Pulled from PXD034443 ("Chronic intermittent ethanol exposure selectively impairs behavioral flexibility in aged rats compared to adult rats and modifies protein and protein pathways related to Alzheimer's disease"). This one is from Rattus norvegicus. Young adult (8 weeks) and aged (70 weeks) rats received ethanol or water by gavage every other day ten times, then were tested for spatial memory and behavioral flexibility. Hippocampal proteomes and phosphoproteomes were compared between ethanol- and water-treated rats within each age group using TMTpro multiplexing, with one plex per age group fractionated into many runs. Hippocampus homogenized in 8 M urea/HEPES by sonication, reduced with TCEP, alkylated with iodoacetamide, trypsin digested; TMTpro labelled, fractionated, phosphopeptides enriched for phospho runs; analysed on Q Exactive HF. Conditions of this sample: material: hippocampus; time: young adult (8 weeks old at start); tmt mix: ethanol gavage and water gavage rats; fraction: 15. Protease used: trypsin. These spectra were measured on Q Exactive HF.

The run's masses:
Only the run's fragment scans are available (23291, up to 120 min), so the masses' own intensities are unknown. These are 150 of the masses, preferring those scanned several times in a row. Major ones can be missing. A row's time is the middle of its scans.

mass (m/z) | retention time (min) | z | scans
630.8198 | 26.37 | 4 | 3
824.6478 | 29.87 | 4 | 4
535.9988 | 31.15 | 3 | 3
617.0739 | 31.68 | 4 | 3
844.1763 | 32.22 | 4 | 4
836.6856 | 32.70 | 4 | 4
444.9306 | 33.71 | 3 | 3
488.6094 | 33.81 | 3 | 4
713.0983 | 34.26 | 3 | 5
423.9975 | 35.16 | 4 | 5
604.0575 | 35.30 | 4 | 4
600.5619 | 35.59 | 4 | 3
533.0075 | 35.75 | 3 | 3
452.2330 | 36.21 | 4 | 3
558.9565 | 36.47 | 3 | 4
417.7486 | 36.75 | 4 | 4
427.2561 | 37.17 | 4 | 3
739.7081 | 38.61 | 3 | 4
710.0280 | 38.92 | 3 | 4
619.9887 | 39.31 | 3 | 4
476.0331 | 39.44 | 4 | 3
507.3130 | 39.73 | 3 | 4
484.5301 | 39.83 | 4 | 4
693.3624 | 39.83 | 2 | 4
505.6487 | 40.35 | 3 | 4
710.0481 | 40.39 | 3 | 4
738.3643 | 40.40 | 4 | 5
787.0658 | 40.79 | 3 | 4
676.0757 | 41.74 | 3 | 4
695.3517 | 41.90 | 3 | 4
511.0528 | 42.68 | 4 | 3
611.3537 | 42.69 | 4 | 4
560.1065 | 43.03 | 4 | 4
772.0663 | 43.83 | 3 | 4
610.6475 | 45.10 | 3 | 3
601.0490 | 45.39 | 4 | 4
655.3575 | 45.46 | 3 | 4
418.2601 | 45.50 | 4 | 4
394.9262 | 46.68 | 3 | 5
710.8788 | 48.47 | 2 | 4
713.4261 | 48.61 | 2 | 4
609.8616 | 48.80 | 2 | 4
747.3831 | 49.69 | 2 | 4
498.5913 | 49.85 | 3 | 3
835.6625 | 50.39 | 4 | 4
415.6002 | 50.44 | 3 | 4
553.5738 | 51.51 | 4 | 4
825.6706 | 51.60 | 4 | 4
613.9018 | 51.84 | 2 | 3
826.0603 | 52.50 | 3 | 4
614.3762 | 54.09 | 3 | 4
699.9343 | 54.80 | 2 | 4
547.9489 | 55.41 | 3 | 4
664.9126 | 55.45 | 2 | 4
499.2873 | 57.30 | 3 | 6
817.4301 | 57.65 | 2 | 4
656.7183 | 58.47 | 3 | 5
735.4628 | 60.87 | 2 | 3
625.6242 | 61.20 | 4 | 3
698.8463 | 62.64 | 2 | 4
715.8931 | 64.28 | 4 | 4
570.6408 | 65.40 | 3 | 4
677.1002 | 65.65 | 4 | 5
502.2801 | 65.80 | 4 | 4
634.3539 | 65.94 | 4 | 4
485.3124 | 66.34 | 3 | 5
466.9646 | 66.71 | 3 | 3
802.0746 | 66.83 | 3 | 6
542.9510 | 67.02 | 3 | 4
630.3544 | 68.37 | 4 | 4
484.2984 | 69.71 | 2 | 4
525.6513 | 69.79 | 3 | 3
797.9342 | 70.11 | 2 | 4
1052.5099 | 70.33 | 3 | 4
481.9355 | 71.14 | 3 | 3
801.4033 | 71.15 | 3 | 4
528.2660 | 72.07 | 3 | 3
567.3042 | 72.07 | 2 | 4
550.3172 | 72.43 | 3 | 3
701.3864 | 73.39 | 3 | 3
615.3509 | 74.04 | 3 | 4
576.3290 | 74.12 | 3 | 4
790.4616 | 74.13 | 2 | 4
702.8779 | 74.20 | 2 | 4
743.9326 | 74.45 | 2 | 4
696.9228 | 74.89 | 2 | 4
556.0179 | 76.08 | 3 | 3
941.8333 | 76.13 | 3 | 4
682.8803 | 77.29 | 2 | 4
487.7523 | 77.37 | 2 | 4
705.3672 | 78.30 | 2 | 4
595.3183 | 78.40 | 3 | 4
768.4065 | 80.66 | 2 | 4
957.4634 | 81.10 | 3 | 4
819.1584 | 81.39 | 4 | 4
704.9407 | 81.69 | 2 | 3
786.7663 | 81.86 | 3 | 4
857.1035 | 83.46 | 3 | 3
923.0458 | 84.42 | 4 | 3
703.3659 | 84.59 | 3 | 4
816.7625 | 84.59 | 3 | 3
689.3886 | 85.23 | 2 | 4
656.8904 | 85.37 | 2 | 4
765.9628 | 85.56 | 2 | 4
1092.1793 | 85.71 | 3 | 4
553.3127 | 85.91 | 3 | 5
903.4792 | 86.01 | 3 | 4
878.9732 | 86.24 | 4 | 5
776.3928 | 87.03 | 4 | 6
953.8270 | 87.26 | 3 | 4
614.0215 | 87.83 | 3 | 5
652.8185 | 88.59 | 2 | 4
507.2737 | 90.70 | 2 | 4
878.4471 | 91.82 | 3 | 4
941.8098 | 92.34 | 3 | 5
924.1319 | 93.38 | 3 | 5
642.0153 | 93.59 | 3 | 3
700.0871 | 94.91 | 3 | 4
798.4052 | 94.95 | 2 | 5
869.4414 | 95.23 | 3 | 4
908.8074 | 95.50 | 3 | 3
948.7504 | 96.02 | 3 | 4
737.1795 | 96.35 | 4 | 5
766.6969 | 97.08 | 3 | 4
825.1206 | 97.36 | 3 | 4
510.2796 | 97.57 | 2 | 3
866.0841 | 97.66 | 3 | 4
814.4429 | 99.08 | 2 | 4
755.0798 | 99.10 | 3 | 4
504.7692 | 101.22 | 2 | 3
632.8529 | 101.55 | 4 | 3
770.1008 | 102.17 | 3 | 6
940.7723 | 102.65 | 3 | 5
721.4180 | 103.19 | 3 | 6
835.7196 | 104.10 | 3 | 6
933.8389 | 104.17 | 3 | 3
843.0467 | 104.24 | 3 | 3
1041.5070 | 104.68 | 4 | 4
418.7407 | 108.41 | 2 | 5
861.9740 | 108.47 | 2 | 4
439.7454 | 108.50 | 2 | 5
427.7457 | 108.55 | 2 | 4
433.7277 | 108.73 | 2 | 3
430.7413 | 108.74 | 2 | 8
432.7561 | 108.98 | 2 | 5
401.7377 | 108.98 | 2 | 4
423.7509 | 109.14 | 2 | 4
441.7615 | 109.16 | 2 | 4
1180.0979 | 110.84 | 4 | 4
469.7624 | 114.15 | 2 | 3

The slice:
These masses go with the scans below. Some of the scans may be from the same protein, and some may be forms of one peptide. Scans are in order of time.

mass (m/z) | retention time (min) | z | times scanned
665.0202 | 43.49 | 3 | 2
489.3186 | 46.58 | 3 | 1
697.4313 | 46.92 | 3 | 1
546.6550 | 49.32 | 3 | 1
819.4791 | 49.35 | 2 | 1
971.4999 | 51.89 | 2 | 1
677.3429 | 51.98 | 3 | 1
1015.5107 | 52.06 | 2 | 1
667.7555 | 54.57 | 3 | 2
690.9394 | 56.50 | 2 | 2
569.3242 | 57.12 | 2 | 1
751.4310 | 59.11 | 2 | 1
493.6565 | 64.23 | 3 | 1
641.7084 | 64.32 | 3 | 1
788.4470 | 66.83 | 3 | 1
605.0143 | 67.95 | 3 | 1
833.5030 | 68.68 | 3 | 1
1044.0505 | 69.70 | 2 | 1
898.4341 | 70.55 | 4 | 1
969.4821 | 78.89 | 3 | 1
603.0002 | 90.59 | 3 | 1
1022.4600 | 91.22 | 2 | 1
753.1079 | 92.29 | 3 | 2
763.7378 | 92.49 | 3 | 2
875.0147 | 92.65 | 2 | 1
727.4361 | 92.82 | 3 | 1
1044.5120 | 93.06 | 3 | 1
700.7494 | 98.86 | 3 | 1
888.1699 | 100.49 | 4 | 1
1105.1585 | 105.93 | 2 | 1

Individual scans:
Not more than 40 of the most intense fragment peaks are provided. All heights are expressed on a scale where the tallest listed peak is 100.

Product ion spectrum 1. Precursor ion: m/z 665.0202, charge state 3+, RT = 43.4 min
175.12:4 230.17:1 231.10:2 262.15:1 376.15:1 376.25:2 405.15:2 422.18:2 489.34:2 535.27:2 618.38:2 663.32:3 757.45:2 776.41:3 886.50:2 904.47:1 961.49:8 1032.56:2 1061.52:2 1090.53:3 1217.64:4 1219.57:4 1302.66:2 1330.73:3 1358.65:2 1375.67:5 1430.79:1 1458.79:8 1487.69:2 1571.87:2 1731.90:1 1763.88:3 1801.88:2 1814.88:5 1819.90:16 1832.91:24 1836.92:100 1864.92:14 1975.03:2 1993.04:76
Ion assignments: 1993.04 -> prec, 1458.79 -> b10, 961.49 -> y8, 1375.67 -> y11, 1217.64 -> b8, 1219.57 -> y10, 175.12 -> y1, 776.41 -> y6, 1090.53 -> y9, 1330.73 -> b9, 663.32 -> y5, 489.34 -> b2, 535.27 -> y4, 1571.87 -> b11, 886.50 -> b5-17, 405.15 -> y3-17, 1358.65 -> y11-17, 376.25 -> b1, 757.45 -> b4-17, 618.38 -> b3, 1032.56 -> b6, 422.18 -> y3, 1487.69 -> y12-17, 904.47 -> y7, 1731.90 -> b12, 262.15 -> y2, 1430.79 -> a10
Best hit: (tmtpro)-AIEREEGQLQLC(cam)SR [99%]
From: Glutamate receptor ionotropic, NMDA 1 (Grin1, P35439)

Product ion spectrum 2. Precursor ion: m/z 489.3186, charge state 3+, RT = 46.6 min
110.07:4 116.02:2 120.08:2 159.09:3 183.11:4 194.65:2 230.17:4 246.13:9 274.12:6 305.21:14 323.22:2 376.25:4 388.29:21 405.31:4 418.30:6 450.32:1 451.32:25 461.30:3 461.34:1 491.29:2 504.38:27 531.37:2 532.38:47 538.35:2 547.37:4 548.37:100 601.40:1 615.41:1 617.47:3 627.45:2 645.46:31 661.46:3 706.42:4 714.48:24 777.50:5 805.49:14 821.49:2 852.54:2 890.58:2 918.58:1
Ion assignments: 548.37 -> y2, 532.38 -> b2, 645.46 -> b3, 504.38 -> a2, 451.32 -> y1, 305.21 -> tag ion, 805.49 -> b4, 246.13 -> int(IC(cam)-28), 274.12 -> int(IC(cam)), 777.50 -> a4, 405.31 -> a1, 617.47 -> a3, 661.46 -> y3, 890.58 -> a5, 627.45 -> b3-18, 821.49 -> y4, 918.58 -> b5
Best hit: K(tmtpro)VIC(cam)IPK(tmtpro) [85%]; or anything else [15%]
From: Aldo-keto reductase family 1 member A1 (Akr1a1, P51635)

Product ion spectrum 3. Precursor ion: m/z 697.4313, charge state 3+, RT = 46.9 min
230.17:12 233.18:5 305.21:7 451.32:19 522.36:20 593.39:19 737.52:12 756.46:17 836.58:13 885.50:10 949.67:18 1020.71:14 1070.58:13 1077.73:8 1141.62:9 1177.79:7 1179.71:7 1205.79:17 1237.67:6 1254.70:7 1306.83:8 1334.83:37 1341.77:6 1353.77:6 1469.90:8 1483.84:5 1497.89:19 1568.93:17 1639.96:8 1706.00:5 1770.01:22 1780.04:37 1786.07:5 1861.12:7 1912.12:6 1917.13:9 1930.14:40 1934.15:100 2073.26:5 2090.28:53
Ion assignments: 2090.28 -> prec, 1334.83 -> b7, 522.36 -> y2, 1497.89 -> b8, 451.32 -> y1, 593.39 -> y3, 949.67 -> b3, 1205.79 -> b6, 756.46 -> y4, 1568.93 -> b9, 1020.71 -> b4, 836.58 -> b2, 1070.58 -> y7, 737.52 -> b1, 885.50 -> y5, 1141.62 -> y8, 1469.90 -> a8, 1077.73 -> b5, 1306.83 -> a7, 1639.96 -> b10, 1177.79 -> a6, 1254.70 -> y9, 305.21 -> tag ion, 1237.67 -> y9-17, 1353.77 -> y10
Best hit: (tmtpro)-K(tmtpro)VLAGQEYAAK(tmtpro) [99%]
From: Calcium/calmodulin-dependent protein kinase type II subunit alpha (Camk2a, P11275)

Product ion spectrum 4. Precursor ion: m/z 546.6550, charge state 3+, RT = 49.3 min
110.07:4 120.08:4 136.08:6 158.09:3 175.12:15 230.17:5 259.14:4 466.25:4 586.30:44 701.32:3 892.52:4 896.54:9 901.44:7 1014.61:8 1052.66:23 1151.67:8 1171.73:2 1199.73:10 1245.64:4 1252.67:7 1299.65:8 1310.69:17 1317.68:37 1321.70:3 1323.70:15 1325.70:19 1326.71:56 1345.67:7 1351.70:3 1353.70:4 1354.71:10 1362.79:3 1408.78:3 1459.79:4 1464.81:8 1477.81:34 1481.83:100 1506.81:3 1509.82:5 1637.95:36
Ion assignments: 586.30 -> y4, 1637.95 -> prec, 1052.66 -> b4, 175.12 -> y1, 1199.73 -> b5, 901.44 -> y7, 136.08 -> imm Y, 120.08 -> imm F, 259.14 -> y2-17, 701.32 -> y5, 1362.79 -> b6, 158.09 -> y1-17, 1171.73 -> a5
Best hit: (tmtpro)-K(tmtpro)SLDFYTR [99%]
From: Lactoylglutathione lyase (Glo1, Q6P7Q4)

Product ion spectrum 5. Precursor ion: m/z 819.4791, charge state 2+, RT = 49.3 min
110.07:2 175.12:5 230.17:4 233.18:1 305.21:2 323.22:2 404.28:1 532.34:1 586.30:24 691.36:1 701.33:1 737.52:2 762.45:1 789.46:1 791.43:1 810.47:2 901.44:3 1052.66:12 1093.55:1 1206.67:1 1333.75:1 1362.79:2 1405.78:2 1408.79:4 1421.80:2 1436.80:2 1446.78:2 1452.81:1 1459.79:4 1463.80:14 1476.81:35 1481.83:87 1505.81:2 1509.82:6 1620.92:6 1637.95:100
The same neutral mass as scan 4, in a different charge state and at about the same time. The peaks in common include scan 4's b4, b6, y1, y4, y5 and y7.
Ion assignments: 1637.95 -> prec, 586.30 -> y4, 1052.66 -> b4, 175.12 -> y1, 901.44 -> y7, 1362.79 -> b6, 810.47 -> prec-18(2+), 737.52 -> b1, 305.21 -> tag ion, 701.33 -> y5
Best hit: (tmtpro)-K(tmtpro)SLDFYTR [99%]
From: Lactoylglutathione lyase (Glo1, Q6P7Q4)

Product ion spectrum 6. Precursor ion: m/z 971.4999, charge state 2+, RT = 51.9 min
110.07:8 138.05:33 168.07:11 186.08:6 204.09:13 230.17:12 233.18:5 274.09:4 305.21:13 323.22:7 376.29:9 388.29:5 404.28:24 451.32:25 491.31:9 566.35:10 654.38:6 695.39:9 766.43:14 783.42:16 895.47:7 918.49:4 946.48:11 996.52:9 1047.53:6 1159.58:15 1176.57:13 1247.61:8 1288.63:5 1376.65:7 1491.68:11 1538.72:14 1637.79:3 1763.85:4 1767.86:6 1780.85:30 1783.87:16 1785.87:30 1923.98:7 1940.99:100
Ion assignments: 451.32 -> y1, 404.28 -> b1, 783.42 -> b4, 1159.58 -> y7, 1538.72 -> y10, 766.43 -> y4, 1176.57 -> b7, 305.21 -> tag ion, 946.48 -> b5, 1491.68 -> b10, 566.35 -> y2, 491.31 -> b2, 376.29 -> a1, 695.39 -> y3, 996.52 -> y6, 1247.61 -> b8, 895.47 -> y5, 1376.65 -> b9, 654.38 -> b3, 1047.53 -> b6, 1288.63 -> y8, 918.49 -> a5
Best hit: (tmtpro)-VSYEYTEAEDK(tmtpro) [99%]
From: Calcium-activated potassium channel subunit beta-4 (Kcnmb4, Q9ESK8)

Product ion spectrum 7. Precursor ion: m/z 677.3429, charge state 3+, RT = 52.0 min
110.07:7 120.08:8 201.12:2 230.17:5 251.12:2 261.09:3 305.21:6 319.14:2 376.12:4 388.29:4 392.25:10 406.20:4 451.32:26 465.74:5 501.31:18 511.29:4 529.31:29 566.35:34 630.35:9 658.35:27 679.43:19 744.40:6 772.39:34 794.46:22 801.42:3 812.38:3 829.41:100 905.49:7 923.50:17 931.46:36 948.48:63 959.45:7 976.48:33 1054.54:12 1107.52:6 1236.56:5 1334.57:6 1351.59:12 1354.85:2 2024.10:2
Ion assignments: 829.41 -> b5, 948.48 -> a6, 772.39 -> b4, 566.35 -> y2, 976.48 -> b6, 529.31 -> b2, 658.35 -> b3, 451.32 -> y1, 794.46 -> y4, 679.43 -> y3, 501.31 -> a2, 923.50 -> y5, 1351.59 -> b9, 1054.54 -> y6, 392.25 -> b1, 630.35 -> a3, 120.08 -> imm F, 959.45 -> b6-17, 110.07 -> imm H, 905.49 -> y5-18, 1107.52 -> b7, 744.40 -> a4, 1334.57 -> b9-17, 305.21 -> tag ion, 1236.56 -> b8, 376.12 -> int(MED), 406.20 -> b5-18(2+), 511.29 -> b2-18, 801.42 -> a5, 812.38 -> b5-17, 261.09 -> int(ME), 319.14 -> int(NGF)
Best hit: (tmtpro)-SHENGFMEDLDK(tmtpro) [99%]
From: Glutamate receptor ionotropic, NMDA 1 (Grin1, P35439)

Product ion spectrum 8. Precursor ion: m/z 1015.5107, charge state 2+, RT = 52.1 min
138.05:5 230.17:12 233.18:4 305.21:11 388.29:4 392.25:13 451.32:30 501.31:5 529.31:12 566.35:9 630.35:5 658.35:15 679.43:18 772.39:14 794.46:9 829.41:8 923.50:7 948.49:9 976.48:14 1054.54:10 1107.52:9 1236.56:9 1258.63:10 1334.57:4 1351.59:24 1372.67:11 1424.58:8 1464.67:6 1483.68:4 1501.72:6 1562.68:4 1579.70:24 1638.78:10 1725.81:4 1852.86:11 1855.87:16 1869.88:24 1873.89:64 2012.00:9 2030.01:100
Same neutral mass as scan 7, in a different charge state and at about the same time. Shared peaks include that scan's b8, b9, y1, y2, y3, y4, y5 and y6.
Ion assignments: 2030.01 -> prec, 451.32 -> y1, 1351.59 -> b9, 1579.70 -> b11, 679.43 -> y3, 658.35 -> b3, 976.48 -> b6, 772.39 -> b4, 392.25 -> b1, 529.31 -> b2, 305.21 -> tag ion, 1372.67 -> y9, 1258.63 -> y8, 1638.78 -> y11, 1054.54 -> y6, 1236.56 -> b8, 1107.52 -> b7, 566.35 -> y2, 794.46 -> y4, 948.49 -> a6, 829.41 -> b5, 923.50 -> y5, 1501.72 -> y10, 1464.67 -> b10, 501.31 -> a2, 630.35 -> a3, 1562.68 -> b11-17, 1334.57 -> b9-17
Best hit: (tmtpro)-SHENGFMEDLDK(tmtpro) [99%]
From: Glutamate receptor ionotropic, NMDA 1 (Grin1, P35439)

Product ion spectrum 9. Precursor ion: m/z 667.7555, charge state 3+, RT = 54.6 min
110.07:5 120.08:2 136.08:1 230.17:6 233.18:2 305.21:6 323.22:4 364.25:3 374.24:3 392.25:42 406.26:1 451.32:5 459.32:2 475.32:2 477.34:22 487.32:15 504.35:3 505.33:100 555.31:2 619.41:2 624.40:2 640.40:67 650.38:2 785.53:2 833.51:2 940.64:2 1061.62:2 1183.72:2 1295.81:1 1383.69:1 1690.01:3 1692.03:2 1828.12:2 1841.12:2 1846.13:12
Ion assignments: 505.33 -> b2, 640.40 -> y6-17(2+), 477.34 -> a2, 487.32 -> b2-18, 305.21 -> tag ion, 451.32 -> y1, 940.64 -> y3, 1061.62 -> b7, 833.51 -> b5, 406.26 -> b1
Best hit: (tmtpro)-TVSLQIDGK(tmtpro)K(tmtpro) [99%]
From: DIRAS family GTPase 2 (Diras2, A0A8I5ZKR8)

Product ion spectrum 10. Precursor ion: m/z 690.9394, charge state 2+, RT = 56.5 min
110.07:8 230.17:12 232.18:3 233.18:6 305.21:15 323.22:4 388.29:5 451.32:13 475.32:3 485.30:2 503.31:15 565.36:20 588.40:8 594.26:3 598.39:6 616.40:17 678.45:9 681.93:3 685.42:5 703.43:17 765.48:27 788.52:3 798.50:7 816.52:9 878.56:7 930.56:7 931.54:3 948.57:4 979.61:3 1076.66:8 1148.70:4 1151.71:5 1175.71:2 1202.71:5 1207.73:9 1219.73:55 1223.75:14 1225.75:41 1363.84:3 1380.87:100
Ion assignments: 1380.87 -> prec, 765.48 -> y4, 565.36 -> y2, 703.43 -> b4, 616.40 -> b3, 503.31 -> b2, 305.21 -> tag ion, 451.32 -> y1, 678.45 -> y3, 816.52 -> b5, 588.40 -> a3, 878.56 -> y5, 798.50 -> b5-18, 930.56 -> b6, 598.39 -> b3-18, 685.42 -> b4-18, 681.93 -> prec-18(2+), 788.52 -> a5, 979.61 -> y6, 475.32 -> a2, 485.30 -> b2-18
Best hit: (tmtpro)-PTISINK(tmtpro) [99%]
From: Adenylyl cyclase-associated protein 1 (Cap1, Q08163) (or a close relative)

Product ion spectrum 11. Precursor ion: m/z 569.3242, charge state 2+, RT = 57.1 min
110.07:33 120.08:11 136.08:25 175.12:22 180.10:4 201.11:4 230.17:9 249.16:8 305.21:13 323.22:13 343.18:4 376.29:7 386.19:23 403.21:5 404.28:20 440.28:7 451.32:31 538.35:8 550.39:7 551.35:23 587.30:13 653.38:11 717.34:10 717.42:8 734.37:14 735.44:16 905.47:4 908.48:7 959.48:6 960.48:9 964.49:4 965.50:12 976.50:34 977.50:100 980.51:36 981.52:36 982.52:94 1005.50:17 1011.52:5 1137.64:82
Ion assignments: 1137.64 -> prec, 386.19 -> y3-17, 551.35 -> b2, 175.12 -> y1, 404.28 -> b1, 735.44 -> b4, 734.37 -> y6, 587.30 -> y5, 305.21 -> tag ion, 120.08 -> imm F, 717.34 -> y6-17, 717.42 -> b4-18, 376.29 -> a1, 403.21 -> y3
Best hit: (tmtpro)-VFPSPMR [98%]
From: Phosphoinositide phospholipase C (Plcl2, F1M324)

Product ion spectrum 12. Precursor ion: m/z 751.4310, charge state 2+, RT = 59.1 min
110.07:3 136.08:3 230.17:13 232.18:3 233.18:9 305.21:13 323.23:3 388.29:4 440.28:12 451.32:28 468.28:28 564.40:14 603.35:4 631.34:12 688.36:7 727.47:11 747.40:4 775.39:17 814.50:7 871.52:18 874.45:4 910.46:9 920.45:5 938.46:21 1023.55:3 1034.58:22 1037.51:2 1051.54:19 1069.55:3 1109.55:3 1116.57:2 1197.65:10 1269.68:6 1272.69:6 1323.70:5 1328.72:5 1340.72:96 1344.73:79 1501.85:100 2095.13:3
Ion assignments: 1501.85 -> prec, 468.28 -> b1, 451.32 -> y1, 1034.58 -> y6, 938.46 -> b5, 1051.54 -> b6, 871.52 -> y5, 775.39 -> b4, 564.40 -> y2, 305.21 -> tag ion, 440.28 -> a1, 631.34 -> b2, 727.47 -> y3, 910.46 -> a5, 814.50 -> y4, 688.36 -> b3, 920.45 -> b5-18, 603.35 -> a2, 747.40 -> a4, 136.08 -> imm Y, 1023.55 -> a6
Best hit: (tmtpro)-YYGSYLK(tmtpro) [99%]
From: Serine/threonine-protein kinase 24 (Stk24, B0LT89)

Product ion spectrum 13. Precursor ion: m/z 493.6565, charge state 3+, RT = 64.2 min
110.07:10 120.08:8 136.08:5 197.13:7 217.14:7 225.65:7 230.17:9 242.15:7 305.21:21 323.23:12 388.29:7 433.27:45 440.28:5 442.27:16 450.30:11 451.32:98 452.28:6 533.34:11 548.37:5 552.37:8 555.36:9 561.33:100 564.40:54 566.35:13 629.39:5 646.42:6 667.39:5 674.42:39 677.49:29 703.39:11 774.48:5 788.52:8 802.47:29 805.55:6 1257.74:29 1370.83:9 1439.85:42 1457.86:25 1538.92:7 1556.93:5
Ion assignments: 561.33 -> b2, 451.32 -> y1, 564.40 -> y2, 433.27 -> b1, 674.42 -> b3, 802.47 -> b4, 677.49 -> y3, 305.21 -> tag ion, 533.34 -> a2, 788.52 -> y4-17, 242.15 -> int(QL), 646.42 -> a3, 805.55 -> y4, 774.48 -> a4
Best hit: (tmtpro)-QQLQLLK(tmtpro) [99%]
From: Calcium dependent secretion activator 2 (Cadps2, A0A8I6GDI0)

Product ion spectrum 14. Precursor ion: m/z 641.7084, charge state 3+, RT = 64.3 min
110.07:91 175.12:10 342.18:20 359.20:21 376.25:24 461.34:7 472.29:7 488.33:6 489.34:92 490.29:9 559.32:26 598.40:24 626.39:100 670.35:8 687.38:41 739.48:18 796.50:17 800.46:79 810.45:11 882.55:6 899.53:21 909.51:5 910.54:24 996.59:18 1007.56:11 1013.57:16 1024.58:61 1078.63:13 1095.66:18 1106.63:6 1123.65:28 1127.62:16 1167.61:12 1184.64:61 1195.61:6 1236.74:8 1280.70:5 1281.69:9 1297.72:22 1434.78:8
Ion assignments: 626.39 -> b3, 489.34 -> b2, 110.07 -> imm H, 800.46 -> y7, 1184.64 -> y11, 1024.58 -> b7, 687.38 -> y6, 1123.65 -> b8, 559.32 -> y5, 598.40 -> a3, 910.54 -> b6, 376.25 -> b1, 1297.72 -> y12, 899.53 -> y8, 359.20 -> y3, 342.18 -> y3-17, 739.48 -> b4, 1095.66 -> a8, 996.59 -> a7, 796.50 -> b5, 1127.62 -> y10, 1013.57 -> y9, 1167.61 -> y11-17, 1007.56 -> b7-17, 175.12 -> y1, 1434.78 -> y13, 670.35 -> y6-17, 1236.74 -> b9, 472.29 -> y4, 461.34 -> a2, 1106.63 -> b8-17, 882.55 -> a6, 1280.70 -> y12-17
Best hit: (tmtpro)-ALHLGNNVLQSLPSR [99%]
From: Volume-regulated anion channel subunit LRRC8A (Lrrc8a, Q4V8I7)

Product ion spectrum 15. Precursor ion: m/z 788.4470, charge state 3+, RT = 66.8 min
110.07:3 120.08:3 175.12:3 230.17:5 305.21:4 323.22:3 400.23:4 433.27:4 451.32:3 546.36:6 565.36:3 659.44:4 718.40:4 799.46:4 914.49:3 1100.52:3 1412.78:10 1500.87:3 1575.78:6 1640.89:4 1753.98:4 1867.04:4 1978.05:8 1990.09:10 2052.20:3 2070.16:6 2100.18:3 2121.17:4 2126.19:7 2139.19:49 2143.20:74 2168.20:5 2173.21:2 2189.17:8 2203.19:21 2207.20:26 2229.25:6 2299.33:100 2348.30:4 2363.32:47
Ion assignments: 2363.32 -> prec, 546.36 -> b3, 659.44 -> b4, 433.27 -> b2, 305.21 -> tag ion, 799.46 -> y5, 1753.98 -> y14-64, 1640.89 -> y13-64, 120.08 -> imm F, 451.32 -> y1, 1500.87 -> b12-64, 914.49 -> y6, 565.36 -> y3
Best hit: (tmtpro)-GAILTTM(ox)LATRN(deam)FSGGK(tmtpro) [90%]
From: Calcium/calmodulin-dependent protein kinase type II subunit alpha (Camk2a, P11275)

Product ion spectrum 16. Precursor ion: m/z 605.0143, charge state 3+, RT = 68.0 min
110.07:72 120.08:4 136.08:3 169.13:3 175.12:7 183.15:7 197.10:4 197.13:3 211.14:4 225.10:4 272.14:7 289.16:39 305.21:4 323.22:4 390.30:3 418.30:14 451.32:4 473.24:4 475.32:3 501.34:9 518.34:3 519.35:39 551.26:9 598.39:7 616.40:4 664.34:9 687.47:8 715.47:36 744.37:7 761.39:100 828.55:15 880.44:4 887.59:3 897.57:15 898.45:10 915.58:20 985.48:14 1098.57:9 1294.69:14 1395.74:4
Ion assignments: 761.39 -> y6, 110.07 -> imm H, 519.35 -> b2, 289.16 -> y2, 715.47 -> b4, 915.58 -> b6, 828.55 -> b5, 897.57 -> b6-18, 418.30 -> b1, 1294.69 -> y11, 985.48 -> y8, 898.45 -> y7, 501.34 -> b2-18, 664.34 -> y5, 1098.57 -> y9, 551.26 -> y4, 687.47 -> a4, 183.15 -> int(PI-28), 272.14 -> y2-17, 744.37 -> y6-17, 598.39 -> b3-18, 175.12 -> y1, 197.10 -> int(SH-28), 473.24 -> int(PIFD), 1395.74 -> y12, 211.14 -> int(PI), 120.08 -> imm F, 880.44 -> y7-18, 225.10 -> int(SH), 616.40 -> b3, 305.21 -> tag ion, 887.59 -> a6, 169.13 -> int(PV-28), 390.30 -> a1, 197.13 -> int(PV)
Best hit: (tmtpro)-LTPVLSHPIFDNR [99%]
From: Transcription factor p65 (Rela, Q7TQN4)

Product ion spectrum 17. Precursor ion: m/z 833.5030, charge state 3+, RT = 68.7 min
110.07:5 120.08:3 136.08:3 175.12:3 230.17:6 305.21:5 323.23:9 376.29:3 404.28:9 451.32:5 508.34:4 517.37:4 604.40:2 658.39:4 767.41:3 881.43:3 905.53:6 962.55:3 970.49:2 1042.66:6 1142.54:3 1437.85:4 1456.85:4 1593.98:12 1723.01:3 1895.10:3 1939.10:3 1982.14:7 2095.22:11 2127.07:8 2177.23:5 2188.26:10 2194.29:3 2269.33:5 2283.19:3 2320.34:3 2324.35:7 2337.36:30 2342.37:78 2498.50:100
Ion assignments: 2498.50 -> prec, 1593.98 -> y13, 2095.22 -> y18, 404.28 -> b1, 1982.14 -> y17, 1042.66 -> y8, 905.53 -> b6, 451.32 -> y1, 305.21 -> tag ion, 1456.85 -> b11, 508.34 -> y2, 517.37 -> b2, 1723.01 -> y14, 962.55 -> b7, 376.29 -> a1, 1895.10 -> y16, 604.40 -> b3
Best hit: (tmtpro)-VLSTAEGPQLRPLGPAVGK(tmtpro) [99%]
From: KN motif and ankyrin repeat domain-containing protein 2 (Kank2, D3ZD05)

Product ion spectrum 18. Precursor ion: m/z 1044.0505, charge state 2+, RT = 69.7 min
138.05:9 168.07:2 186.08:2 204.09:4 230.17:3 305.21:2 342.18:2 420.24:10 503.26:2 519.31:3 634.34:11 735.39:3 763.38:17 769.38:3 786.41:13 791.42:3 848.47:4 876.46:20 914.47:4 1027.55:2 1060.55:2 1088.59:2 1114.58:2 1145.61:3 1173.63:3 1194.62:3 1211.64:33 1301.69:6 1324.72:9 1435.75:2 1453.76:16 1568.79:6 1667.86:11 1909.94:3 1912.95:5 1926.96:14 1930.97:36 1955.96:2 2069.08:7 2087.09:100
Ion assignments: 2087.09 -> prec, 1211.64 -> y12, 876.46 -> b5, 763.38 -> b4, 1453.76 -> y14, 786.41 -> y8, 634.34 -> b3, 1667.86 -> y16, 420.24 -> b1, 1324.72 -> y13, 1301.69 -> b9, 1568.79 -> y15, 914.47 -> y9, 848.47 -> a5, 735.39 -> a4, 1194.62 -> y12-17, 1173.63 -> b8, 769.38 -> y8-17, 519.31 -> b2, 503.26 -> y5, 1435.75 -> y14-18, 342.18 -> y3-17, 1060.55 -> b7, 1027.55 -> y10, 305.21 -> tag ion, 1114.58 -> y11
Best hit: (tmtpro)-DVDELPSLQPSVGSPSR [99%]
From: Striatin (Strn, P70483)

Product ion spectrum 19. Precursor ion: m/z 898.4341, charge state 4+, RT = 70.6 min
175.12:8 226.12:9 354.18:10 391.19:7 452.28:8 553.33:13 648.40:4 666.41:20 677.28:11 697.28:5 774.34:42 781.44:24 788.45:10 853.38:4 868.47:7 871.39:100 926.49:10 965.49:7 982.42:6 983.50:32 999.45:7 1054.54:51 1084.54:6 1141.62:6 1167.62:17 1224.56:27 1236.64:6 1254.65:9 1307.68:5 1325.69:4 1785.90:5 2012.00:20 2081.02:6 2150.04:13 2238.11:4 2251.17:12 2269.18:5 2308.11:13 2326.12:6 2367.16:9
Ion assignments: 871.39 -> y9, 1054.54 -> b7, 774.34 -> y8, 983.50 -> b6, 1224.56 -> y12, 781.44 -> b4, 2012.00 -> y16, 666.41 -> b3, 1167.62 -> b8, 553.33 -> b2, 677.28 -> y7, 788.45 -> int(PEK(tmtpro)E), 354.18 -> int(PQQ), 2367.16 -> b16, 226.12 -> int(PQ), 1254.65 -> b9, 175.12 -> y1, 452.28 -> b1, 391.19 -> y3, 868.47 -> b5, 965.49 -> b6-18, 999.45 -> y10, 2081.02 -> y17-98, 982.42 -> y10-17, 1084.54 -> y18-98(2+), 2326.12 -> y20-98, 1236.64 -> b9-18, 2269.18 -> b16-98, 1785.90 -> y14, 1307.68 -> b10-18, 1325.69 -> b10, 853.38 -> y9-18, 2238.11 -> b15, 648.40 -> b3-18
Best hit: (tmtpro)-FTIDSDAISASS(ph)PEK(tmtpro)EPQQPPGGGDTDR [95%]
From: TIAM Rac1 associated GEF 1 (Tiam1, A0ABK0LCY7)

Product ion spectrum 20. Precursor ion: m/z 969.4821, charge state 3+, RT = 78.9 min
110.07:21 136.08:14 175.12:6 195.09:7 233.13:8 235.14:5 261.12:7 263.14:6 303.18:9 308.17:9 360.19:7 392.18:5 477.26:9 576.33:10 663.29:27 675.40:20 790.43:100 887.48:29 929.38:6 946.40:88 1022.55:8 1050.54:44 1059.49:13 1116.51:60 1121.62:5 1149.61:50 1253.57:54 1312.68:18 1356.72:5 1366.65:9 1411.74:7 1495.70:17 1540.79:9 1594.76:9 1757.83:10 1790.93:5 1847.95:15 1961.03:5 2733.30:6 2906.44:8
Ion assignments: 790.43 -> b5, 946.40 -> y8, 1116.51 -> y10, 1253.57 -> y11, 1149.61 -> b8, 1050.54 -> b7, 887.48 -> b6, 663.29 -> y5, 110.07 -> imm H, 675.40 -> b4, 1312.68 -> b9, 1495.70 -> y13, 1847.95 -> b14, 136.08 -> imm Y, 1059.49 -> y9, 576.33 -> b3, 1757.83 -> y15, 1540.79 -> b11, 477.26 -> b2, 308.17 -> int(IHG), 303.18 -> y2, 1366.65 -> y12, 1594.76 -> y14, 233.13 -> int(PY-28), 2906.44 -> prec, 1022.55 -> a7, 1411.74 -> b10, 195.09 -> int(HG), 360.19 -> int(PYV), 261.12 -> int(PY), 263.14 -> int(YV), 929.38 -> y8-17, 175.12 -> y1, 1790.93 -> b13, 1961.03 -> b15, 235.14 -> int(YV-28), 1121.62 -> a8, 392.18 -> int(YVE)
Best hit: (tmtpro)-GDVVDPYVYVEIHGIPADC(cam)AEQR [99%]
From: Phosphoinositide phospholipase C (Plcl2, F1M324)

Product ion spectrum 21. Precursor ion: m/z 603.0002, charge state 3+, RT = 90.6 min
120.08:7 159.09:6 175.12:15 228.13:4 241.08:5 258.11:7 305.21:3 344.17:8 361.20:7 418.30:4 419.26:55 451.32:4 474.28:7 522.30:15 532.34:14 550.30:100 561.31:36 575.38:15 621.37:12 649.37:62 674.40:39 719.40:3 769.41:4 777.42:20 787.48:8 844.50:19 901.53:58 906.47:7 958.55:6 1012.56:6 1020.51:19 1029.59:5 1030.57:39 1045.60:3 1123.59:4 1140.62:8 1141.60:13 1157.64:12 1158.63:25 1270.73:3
Ion assignments: 550.30 -> b2, 649.37 -> b3, 901.53 -> y8, 419.26 -> b1, 1030.57 -> y9, 674.40 -> y5, 561.31 -> y4, 1158.63 -> y10, 777.42 -> b4, 844.50 -> y7, 1020.51 -> b7, 522.30 -> a2, 175.12 -> y1, 1141.60 -> y10-17, 621.37 -> a3, 1140.62 -> y10-18, 344.17 -> y2-17, 787.48 -> y6, 258.11 -> int(QE), 361.20 -> y2, 906.47 -> b5, 474.28 -> y3, 1012.56 -> y9-18, 159.09 -> imm W, 228.13 -> int(VQ), 305.21 -> tag ion
Best hit: (tmtpro)-NMVQEGGLLSLWR [99%]
From: Mitochondrial adenyl nucleotide antiporter SLC25A23 (Slc25a23, M0R4V4)

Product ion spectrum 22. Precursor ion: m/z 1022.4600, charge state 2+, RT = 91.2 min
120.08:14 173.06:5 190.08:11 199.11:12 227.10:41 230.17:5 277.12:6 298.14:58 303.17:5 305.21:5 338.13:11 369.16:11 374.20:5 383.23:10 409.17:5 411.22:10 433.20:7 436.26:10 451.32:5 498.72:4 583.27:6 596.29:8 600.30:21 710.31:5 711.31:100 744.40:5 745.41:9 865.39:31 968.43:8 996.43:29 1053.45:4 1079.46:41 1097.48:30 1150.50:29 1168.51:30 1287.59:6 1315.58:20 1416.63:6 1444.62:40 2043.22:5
Ion assignments: 711.31 -> b3, 298.14 -> int(PEA), 227.10 -> int(EP), 1079.46 -> b7-18, 1444.62 -> b10, 865.39 -> b5, 1097.48 -> b7, 1168.51 -> b8, 996.43 -> b6, 1150.50 -> b8-18, 600.30 -> y6, 1315.58 -> b9, 120.08 -> imm F, 199.11 -> int(EP-28), 190.08 -> y2, 436.26 -> b1, 411.22 -> int(PEAL), 968.43 -> a6, 596.29 -> b2, 1287.59 -> a9, 1416.63 -> a10, 583.27 -> y6-17, 277.12 -> int(FE), 303.17 -> y3, 305.21 -> tag ion, 173.06 -> y2-17, 374.20 -> y4
Best hit: (tmtpro)-MC(cam)DPGMTAFEPEALGN [99%]
From: Calcium/calmodulin-dependent protein kinase type II subunit alpha (Camk2a, P11275)

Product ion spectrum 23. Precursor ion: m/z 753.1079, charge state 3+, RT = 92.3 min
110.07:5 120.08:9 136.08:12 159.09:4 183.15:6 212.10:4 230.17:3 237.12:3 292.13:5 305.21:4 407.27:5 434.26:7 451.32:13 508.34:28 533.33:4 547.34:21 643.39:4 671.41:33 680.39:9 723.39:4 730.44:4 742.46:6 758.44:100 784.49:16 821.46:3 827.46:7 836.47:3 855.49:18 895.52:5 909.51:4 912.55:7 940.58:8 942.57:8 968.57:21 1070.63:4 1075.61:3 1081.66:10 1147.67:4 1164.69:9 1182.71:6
Ion assignments: 758.44 -> b4, 671.41 -> y3, 508.34 -> y2, 547.34 -> b2, 968.57 -> b6, 855.49 -> b5, 784.49 -> y4, 451.32 -> y1, 136.08 -> imm Y, 1081.66 -> b7, 1164.69 -> b8-18, 940.58 -> a6, 434.26 -> b1, 912.55 -> y5, 1182.71 -> b8, 292.13 -> int(YQ), 895.52 -> y5-17, 730.44 -> a4, 212.10 -> int(PN), 305.21 -> tag ion, 1075.61 -> y6
Best hit: (tmtpro)-ELPNPLLTYQLYGK(tmtpro) [99%]
From: Rho GTPase-activating protein 33 (Arhgap33, D4A9G6)

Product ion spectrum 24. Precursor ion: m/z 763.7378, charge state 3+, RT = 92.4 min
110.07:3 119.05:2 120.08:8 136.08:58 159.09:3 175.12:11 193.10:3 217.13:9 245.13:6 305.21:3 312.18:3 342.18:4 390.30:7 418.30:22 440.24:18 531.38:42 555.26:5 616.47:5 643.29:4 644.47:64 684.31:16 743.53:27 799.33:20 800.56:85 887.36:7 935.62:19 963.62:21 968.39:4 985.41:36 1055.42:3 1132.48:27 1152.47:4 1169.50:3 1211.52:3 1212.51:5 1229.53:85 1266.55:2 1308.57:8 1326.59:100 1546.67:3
Ion assignments: 1326.59 -> y10, 1229.53 -> y9, 800.56 -> b5, 644.47 -> b3, 136.08 -> imm Y, 531.38 -> b2, 985.41 -> y7, 743.53 -> b4, 1132.48 -> y8, 418.30 -> b1, 963.62 -> b6, 799.33 -> y6, 935.62 -> a6, 440.24 -> y3, 684.31 -> y5, 175.12 -> y1, 217.13 -> int(PF-28), 1308.57 -> y10-18, 120.08 -> imm F, 390.30 -> a1, 245.13 -> int(PF), 555.26 -> y4, 1212.51 -> y9-17, 616.47 -> a3, 968.39 -> y7-17, 643.29 -> int(PPFWD), 342.18 -> int(PPF), 159.09 -> imm W, 1546.67 -> y12, 305.21 -> tag ion, 110.07 -> imm H, 1211.52 -> y9-18, 312.18 -> y2
Best hit: (tmtpro)-ILLVGYPPFWDEDQHR [99%]
From: Calcium/calmodulin-dependent protein kinase type II subunit alpha (Camk2a, P11275) (or a close relative)

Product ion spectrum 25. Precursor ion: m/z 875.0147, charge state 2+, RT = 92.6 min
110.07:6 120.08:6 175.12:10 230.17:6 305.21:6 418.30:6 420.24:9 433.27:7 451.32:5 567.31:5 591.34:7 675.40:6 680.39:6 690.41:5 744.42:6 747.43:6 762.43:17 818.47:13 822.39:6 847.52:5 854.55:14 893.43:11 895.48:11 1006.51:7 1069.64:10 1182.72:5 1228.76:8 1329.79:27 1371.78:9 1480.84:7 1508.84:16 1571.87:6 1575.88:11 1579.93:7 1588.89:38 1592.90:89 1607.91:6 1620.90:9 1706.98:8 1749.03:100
Ion assignments: 1749.03 -> prec, 1329.79 -> y12, 854.55 -> y8, 895.48 -> b5, 1069.64 -> y10, 175.12 -> y1, 420.24 -> b1, 680.39 -> b3, 120.08 -> imm F, 305.21 -> tag ion, 1182.72 -> y11, 567.31 -> b2
Best hit: (tmtpro)-DFLSQPSLGLLVR [90%]
From: TIAM Rac1 associated GEF 1 (Tiam1, A0ABK0LCY7)

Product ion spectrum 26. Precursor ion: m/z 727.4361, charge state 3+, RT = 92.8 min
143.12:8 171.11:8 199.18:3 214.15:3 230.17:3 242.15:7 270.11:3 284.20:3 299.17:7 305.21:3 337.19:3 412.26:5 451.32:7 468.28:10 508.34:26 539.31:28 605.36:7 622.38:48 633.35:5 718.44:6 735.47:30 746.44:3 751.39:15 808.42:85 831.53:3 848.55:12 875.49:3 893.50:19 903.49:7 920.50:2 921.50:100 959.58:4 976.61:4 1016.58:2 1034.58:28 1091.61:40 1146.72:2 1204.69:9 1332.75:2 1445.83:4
Ion assignments: 921.50 -> b6, 808.42 -> b5, 622.38 -> y3, 1091.61 -> b8, 735.47 -> y4, 539.31 -> b2, 1034.58 -> b7, 508.34 -> y2, 893.50 -> a6, 751.39 -> b4, 848.55 -> y5, 468.28 -> b1, 1204.69 -> b9, 171.11 -> int(GI), 143.12 -> int(GI-28), 242.15 -> int(LQ), 605.36 -> y3-17, 451.32 -> y1, 903.49 -> b6-18, 299.17 -> int(GLQ), 718.44 -> y4-17, 412.26 -> int(IGLQ), 976.61 -> y6, 1445.83 -> b11, 959.58 -> y6-17, 270.11 -> int(PDG), 305.21 -> tag ion, 214.15 -> int(LQ-28), 284.20 -> int(GII), 831.53 -> y5-17, 1332.75 -> b10, 1016.58 -> b7-18, 1146.72 -> y8
Best hit: (tmtpro)-YAPDGIIGLQLINGK(tmtpro) [99%]
From: Glutamate receptor ionotropic, NMDA 1 (Grin1, P35439)

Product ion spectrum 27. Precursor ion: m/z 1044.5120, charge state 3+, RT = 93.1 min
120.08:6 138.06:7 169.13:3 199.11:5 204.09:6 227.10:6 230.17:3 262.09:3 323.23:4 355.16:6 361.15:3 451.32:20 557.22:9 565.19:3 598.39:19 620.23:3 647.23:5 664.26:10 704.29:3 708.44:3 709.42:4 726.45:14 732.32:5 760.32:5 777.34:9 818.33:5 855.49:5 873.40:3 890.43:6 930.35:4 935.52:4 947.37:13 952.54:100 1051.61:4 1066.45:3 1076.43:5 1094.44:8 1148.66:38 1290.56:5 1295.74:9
Ion assignments: 952.54 -> y5, 1148.66 -> y7, 451.32 -> y1, 598.39 -> y2, 726.45 -> y3, 664.26 -> b6, 777.34 -> b7, 1295.74 -> y8, 557.22 -> int(PTEGGD), 120.08 -> imm F, 355.16 -> int(PEQ), 890.43 -> b8, 227.10 -> int(PE), 647.23 -> b6-17, 760.32 -> b7-17, 855.49 -> y4, 199.11 -> int(PT), 709.42 -> y3-17, 1051.61 -> y6, 935.52 -> y5-17, 361.15 -> int(M(ox)NV), 262.09 -> int(M(ox)N), 565.19 -> b5, 873.40 -> b8-17, 708.44 -> y3-18
Best hit: SSEM(ox)NVLIPTEGGDFNEFPVPEQFK(tmtpro) [99%]
From: Adenylyl cyclase-associated protein 1 (Cap1, Q08163)

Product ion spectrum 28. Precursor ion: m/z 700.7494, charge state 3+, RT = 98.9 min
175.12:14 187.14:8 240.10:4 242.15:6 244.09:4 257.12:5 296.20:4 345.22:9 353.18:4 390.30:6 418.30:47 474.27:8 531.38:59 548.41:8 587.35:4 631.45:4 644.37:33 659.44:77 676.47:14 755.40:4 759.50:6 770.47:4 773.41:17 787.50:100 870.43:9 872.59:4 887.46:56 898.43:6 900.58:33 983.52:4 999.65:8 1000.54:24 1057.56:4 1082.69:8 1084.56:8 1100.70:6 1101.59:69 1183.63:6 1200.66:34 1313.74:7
Ion assignments: 787.50 -> b4, 659.44 -> b3, 1101.59 -> y10, 531.38 -> b2, 887.46 -> y8, 418.30 -> b1, 1200.66 -> y11, 900.58 -> b5, 644.37 -> y6, 1000.54 -> y9, 773.41 -> y7, 175.12 -> y1, 870.43 -> y8-17, 345.22 -> y3, 474.27 -> y4, 1082.69 -> b7-18, 1084.56 -> y10-17, 999.65 -> b6, 1313.74 -> y12, 759.50 -> a4, 242.15 -> int(LQ), 1100.70 -> b7, 390.30 -> a1, 1183.63 -> y11-17, 257.12 -> int(QQ), 631.45 -> a3, 770.47 -> b4-17, 587.35 -> y5, 755.40 -> y7-18, 244.09 -> int(NE), 872.59 -> a5, 983.52 -> y9-17
Best hit: (tmtpro)-ILQQLVTLNEGIEAVR [99%]
From: Leucine rich adaptor protein 1 (Lurap1, D4A8G3)

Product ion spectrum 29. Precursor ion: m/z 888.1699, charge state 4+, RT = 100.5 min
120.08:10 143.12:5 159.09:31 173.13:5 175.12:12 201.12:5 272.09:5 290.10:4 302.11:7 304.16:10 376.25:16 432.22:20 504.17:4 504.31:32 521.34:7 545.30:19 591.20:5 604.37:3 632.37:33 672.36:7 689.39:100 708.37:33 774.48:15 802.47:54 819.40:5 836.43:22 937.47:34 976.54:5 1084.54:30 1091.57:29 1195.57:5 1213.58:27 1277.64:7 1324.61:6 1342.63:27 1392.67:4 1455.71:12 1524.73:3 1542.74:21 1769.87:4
Ion assignments: 689.39 -> b4, 802.47 -> b5, 937.47 -> y7, 708.37 -> y5, 632.37 -> b3, 504.31 -> b2, 159.09 -> imm W, 1084.54 -> y8, 1091.57 -> b8, 1342.63 -> y10, 1213.58 -> y9, 836.43 -> y6, 1542.74 -> y12, 432.22 -> y3, 545.30 -> y4, 376.25 -> b1, 774.48 -> a5, 175.12 -> y1, 1455.71 -> y11, 120.08 -> imm F, 304.16 -> y2, 1277.64 -> b9, 672.36 -> b4-17, 302.11 -> int(DW), 1324.61 -> y10-18, 976.54 -> b7, 819.40 -> y6-17, 1195.57 -> y9-18, 201.12 -> int(IS), 272.09 -> int(SSD-18), 173.13 -> int(IS-28), 290.10 -> int(SSD), 1769.87 -> y15, 1392.67 -> b10, 504.17 -> int(SDWD), 1524.73 -> y12-18, 604.37 -> a3
Best hit: (tmtpro)-AQQGISSDWDSDADGGLSLEEFTQYLQER [99%]
From: Mitochondrial adenyl nucleotide antiporter SLC25A23 (Slc25a23, M0R4V4)

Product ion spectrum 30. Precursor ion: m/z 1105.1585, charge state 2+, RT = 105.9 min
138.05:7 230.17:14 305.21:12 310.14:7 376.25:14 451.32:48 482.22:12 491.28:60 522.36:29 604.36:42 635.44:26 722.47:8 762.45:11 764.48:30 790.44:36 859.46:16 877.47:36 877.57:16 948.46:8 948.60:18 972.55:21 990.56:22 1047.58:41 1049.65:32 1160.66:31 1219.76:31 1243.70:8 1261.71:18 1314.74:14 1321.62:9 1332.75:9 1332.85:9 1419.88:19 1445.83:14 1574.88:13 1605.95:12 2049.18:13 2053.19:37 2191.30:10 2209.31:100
Ion assignments: 2209.31 -> prec, 491.28 -> b2, 451.32 -> y1, 604.36 -> b3, 1047.58 -> b7, 790.44 -> b4, 877.47 -> b5, 1049.65 -> y7, 1160.66 -> b8, 1219.76 -> y9, 764.48 -> y4, 522.36 -> y2, 635.44 -> y3, 990.56 -> b6, 972.55 -> b6-18, 1419.88 -> y11, 1261.71 -> b9, 948.60 -> y6, 859.46 -> b5-18, 877.57 -> y5, 1445.83 -> b11, 1314.74 -> b10-18, 376.25 -> b1, 1574.88 -> b12, 1605.95 -> y12, 305.21 -> tag ion, 762.45 -> a4, 1332.75 -> b10, 1332.85 -> y10, 1243.70 -> b9-18
Best hit: (tmtpro)-ADIWSLGITAIELAK(tmtpro) [99%]
From: Serine/threonine-protein kinase 24 (Stk24, B0LT89)

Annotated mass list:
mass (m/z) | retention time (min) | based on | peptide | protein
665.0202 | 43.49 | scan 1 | (tmtpro)-AIEREEGQLQLC(cam)SR | Grin1
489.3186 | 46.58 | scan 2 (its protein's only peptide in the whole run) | K(tmtpro)VIC(cam)IPK(tmtpro) | Akr1a1 (rests on one peptide)
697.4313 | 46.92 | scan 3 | (tmtpro)-K(tmtpro)VLAGQEYAAK(tmtpro) | Camk2a
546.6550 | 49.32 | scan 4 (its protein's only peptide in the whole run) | (tmtpro)-K(tmtpro)SLDFYTR | Glo1 (rests on one peptide)
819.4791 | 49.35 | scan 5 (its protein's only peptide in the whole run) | (tmtpro)-K(tmtpro)SLDFYTR | Glo1 (rests on one peptide)
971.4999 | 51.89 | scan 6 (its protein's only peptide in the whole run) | (tmtpro)-VSYEYTEAEDK(tmtpro) | Kcnmb4 (rests on one peptide)
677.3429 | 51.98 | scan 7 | (tmtpro)-SHENGFMEDLDK(tmtpro) | Grin1
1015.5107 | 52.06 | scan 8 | (tmtpro)-SHENGFMEDLDK(tmtpro) | Grin1
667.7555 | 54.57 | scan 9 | (tmtpro)-TVSLQIDGK(tmtpro)K(tmtpro) | Diras2
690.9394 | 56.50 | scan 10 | (tmtpro)-PTISINK(tmtpro) | Cap1 (or a close relative)
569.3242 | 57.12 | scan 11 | (tmtpro)-VFPSPMR | Plcl2
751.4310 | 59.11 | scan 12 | (tmtpro)-YYGSYLK(tmtpro) | Stk24
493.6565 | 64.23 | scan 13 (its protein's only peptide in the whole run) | (tmtpro)-QQLQLLK(tmtpro) | Cadps2 (rests on one peptide)
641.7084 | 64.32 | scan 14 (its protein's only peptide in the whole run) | (tmtpro)-ALHLGNNVLQSLPSR | Lrrc8a (rests on one peptide)
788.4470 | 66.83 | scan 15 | (tmtpro)-GAILTTM(ox)LATRN(deam)FSGGK(tmtpro) | Camk2a
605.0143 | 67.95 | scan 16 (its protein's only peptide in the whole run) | (tmtpro)-LTPVLSHPIFDNR | Rela (rests on one peptide)
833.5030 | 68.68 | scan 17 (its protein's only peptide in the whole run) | (tmtpro)-VLSTAEGPQLRPLGPAVGK(tmtpro) | Kank2 (rests on one peptide)
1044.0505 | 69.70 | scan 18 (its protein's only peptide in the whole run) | (tmtpro)-DVDELPSLQPSVGSPSR | Strn (rests on one peptide)
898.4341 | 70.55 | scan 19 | (tmtpro)-FTIDSDAISASS(ph)PEK(tmtpro)EPQQPPGGGDTDR | Tiam1
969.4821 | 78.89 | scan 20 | (tmtpro)-GDVVDPYVYVEIHGIPADC(cam)AEQR | Plcl2
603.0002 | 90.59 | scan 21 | (tmtpro)-NMVQEGGLLSLWR | Slc25a23
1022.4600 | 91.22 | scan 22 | (tmtpro)-MC(cam)DPGMTAFEPEALGN | Camk2a
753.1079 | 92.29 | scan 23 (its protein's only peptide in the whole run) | (tmtpro)-ELPNPLLTYQLYGK(tmtpro) | Arhgap33 (rests on one peptide)
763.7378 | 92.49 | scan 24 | (tmtpro)-ILLVGYPPFWDEDQHR | Camk2a (or a close relative)
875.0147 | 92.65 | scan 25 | (tmtpro)-DFLSQPSLGLLVR | Tiam1
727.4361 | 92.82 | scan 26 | (tmtpro)-YAPDGIIGLQLINGK(tmtpro) | Grin1
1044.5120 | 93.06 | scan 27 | SSEM(ox)NVLIPTEGGDFNEFPVPEQFK(tmtpro) | Cap1
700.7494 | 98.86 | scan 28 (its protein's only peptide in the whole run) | (tmtpro)-ILQQLVTLNEGIEAVR | Lurap1 (rests on one peptide)
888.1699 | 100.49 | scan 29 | (tmtpro)-AQQGISSDWDSDADGGLSLEEFTQYLQER | Slc25a23
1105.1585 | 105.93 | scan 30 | (tmtpro)-ADIWSLGITAIELAK(tmtpro) | Stk24

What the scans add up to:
- Scans 1, 7, 8 and 26: 3 peptides of Glutamate receptor ionotropic, NMDA 1 (Grin1, P35439). These scans cover residues 261-275, 779-790 and 921-934 of its 938 residues.
- Scans 3, 15, 22 and 24: 4 peptides of Calcium/calmodulin-dependent protein kinase type II subunit alpha (Camk2a, P11275). These scans cover residues 32-42, 205-220, 301-317 and 372-387 of its 478 residues. 1 of the peptides could also come from a close relative.
- Scans 10 and 27: 2 peptides of Adenylyl cyclase-associated protein 1 (Cap1, Q08163). These scans cover residues 405-411 and 433-457 of its 474 residues. 1 of the peptides could also come from a close relative.
- Scans 11 and 20: 2 peptides of Phosphoinositide phospholipase C (Plcl2, F1M324). These scans cover residues 676-682 and 777-799 of its 1128 residues.
- Scans 12 and 30: 2 peptides of Serine/threonine-protein kinase 24 (Stk24, B0LT89). These scans cover residues 85-91 and 200-214 of its 431 residues.
- Scans 19 and 25: 2 peptides of TIAM Rac1 associated GEF 1 (Tiam1, A0ABK0LCY7). These scans cover residues 931-943 and 1473-1500 of its 1609 residues.
- Scans 21 and 29: 2 peptides of Mitochondrial adenyl nucleotide antiporter SLC25A23 (Slc25a23, M0R4V4). These scans cover residues 49-77 and 230-242 of its 544 residues.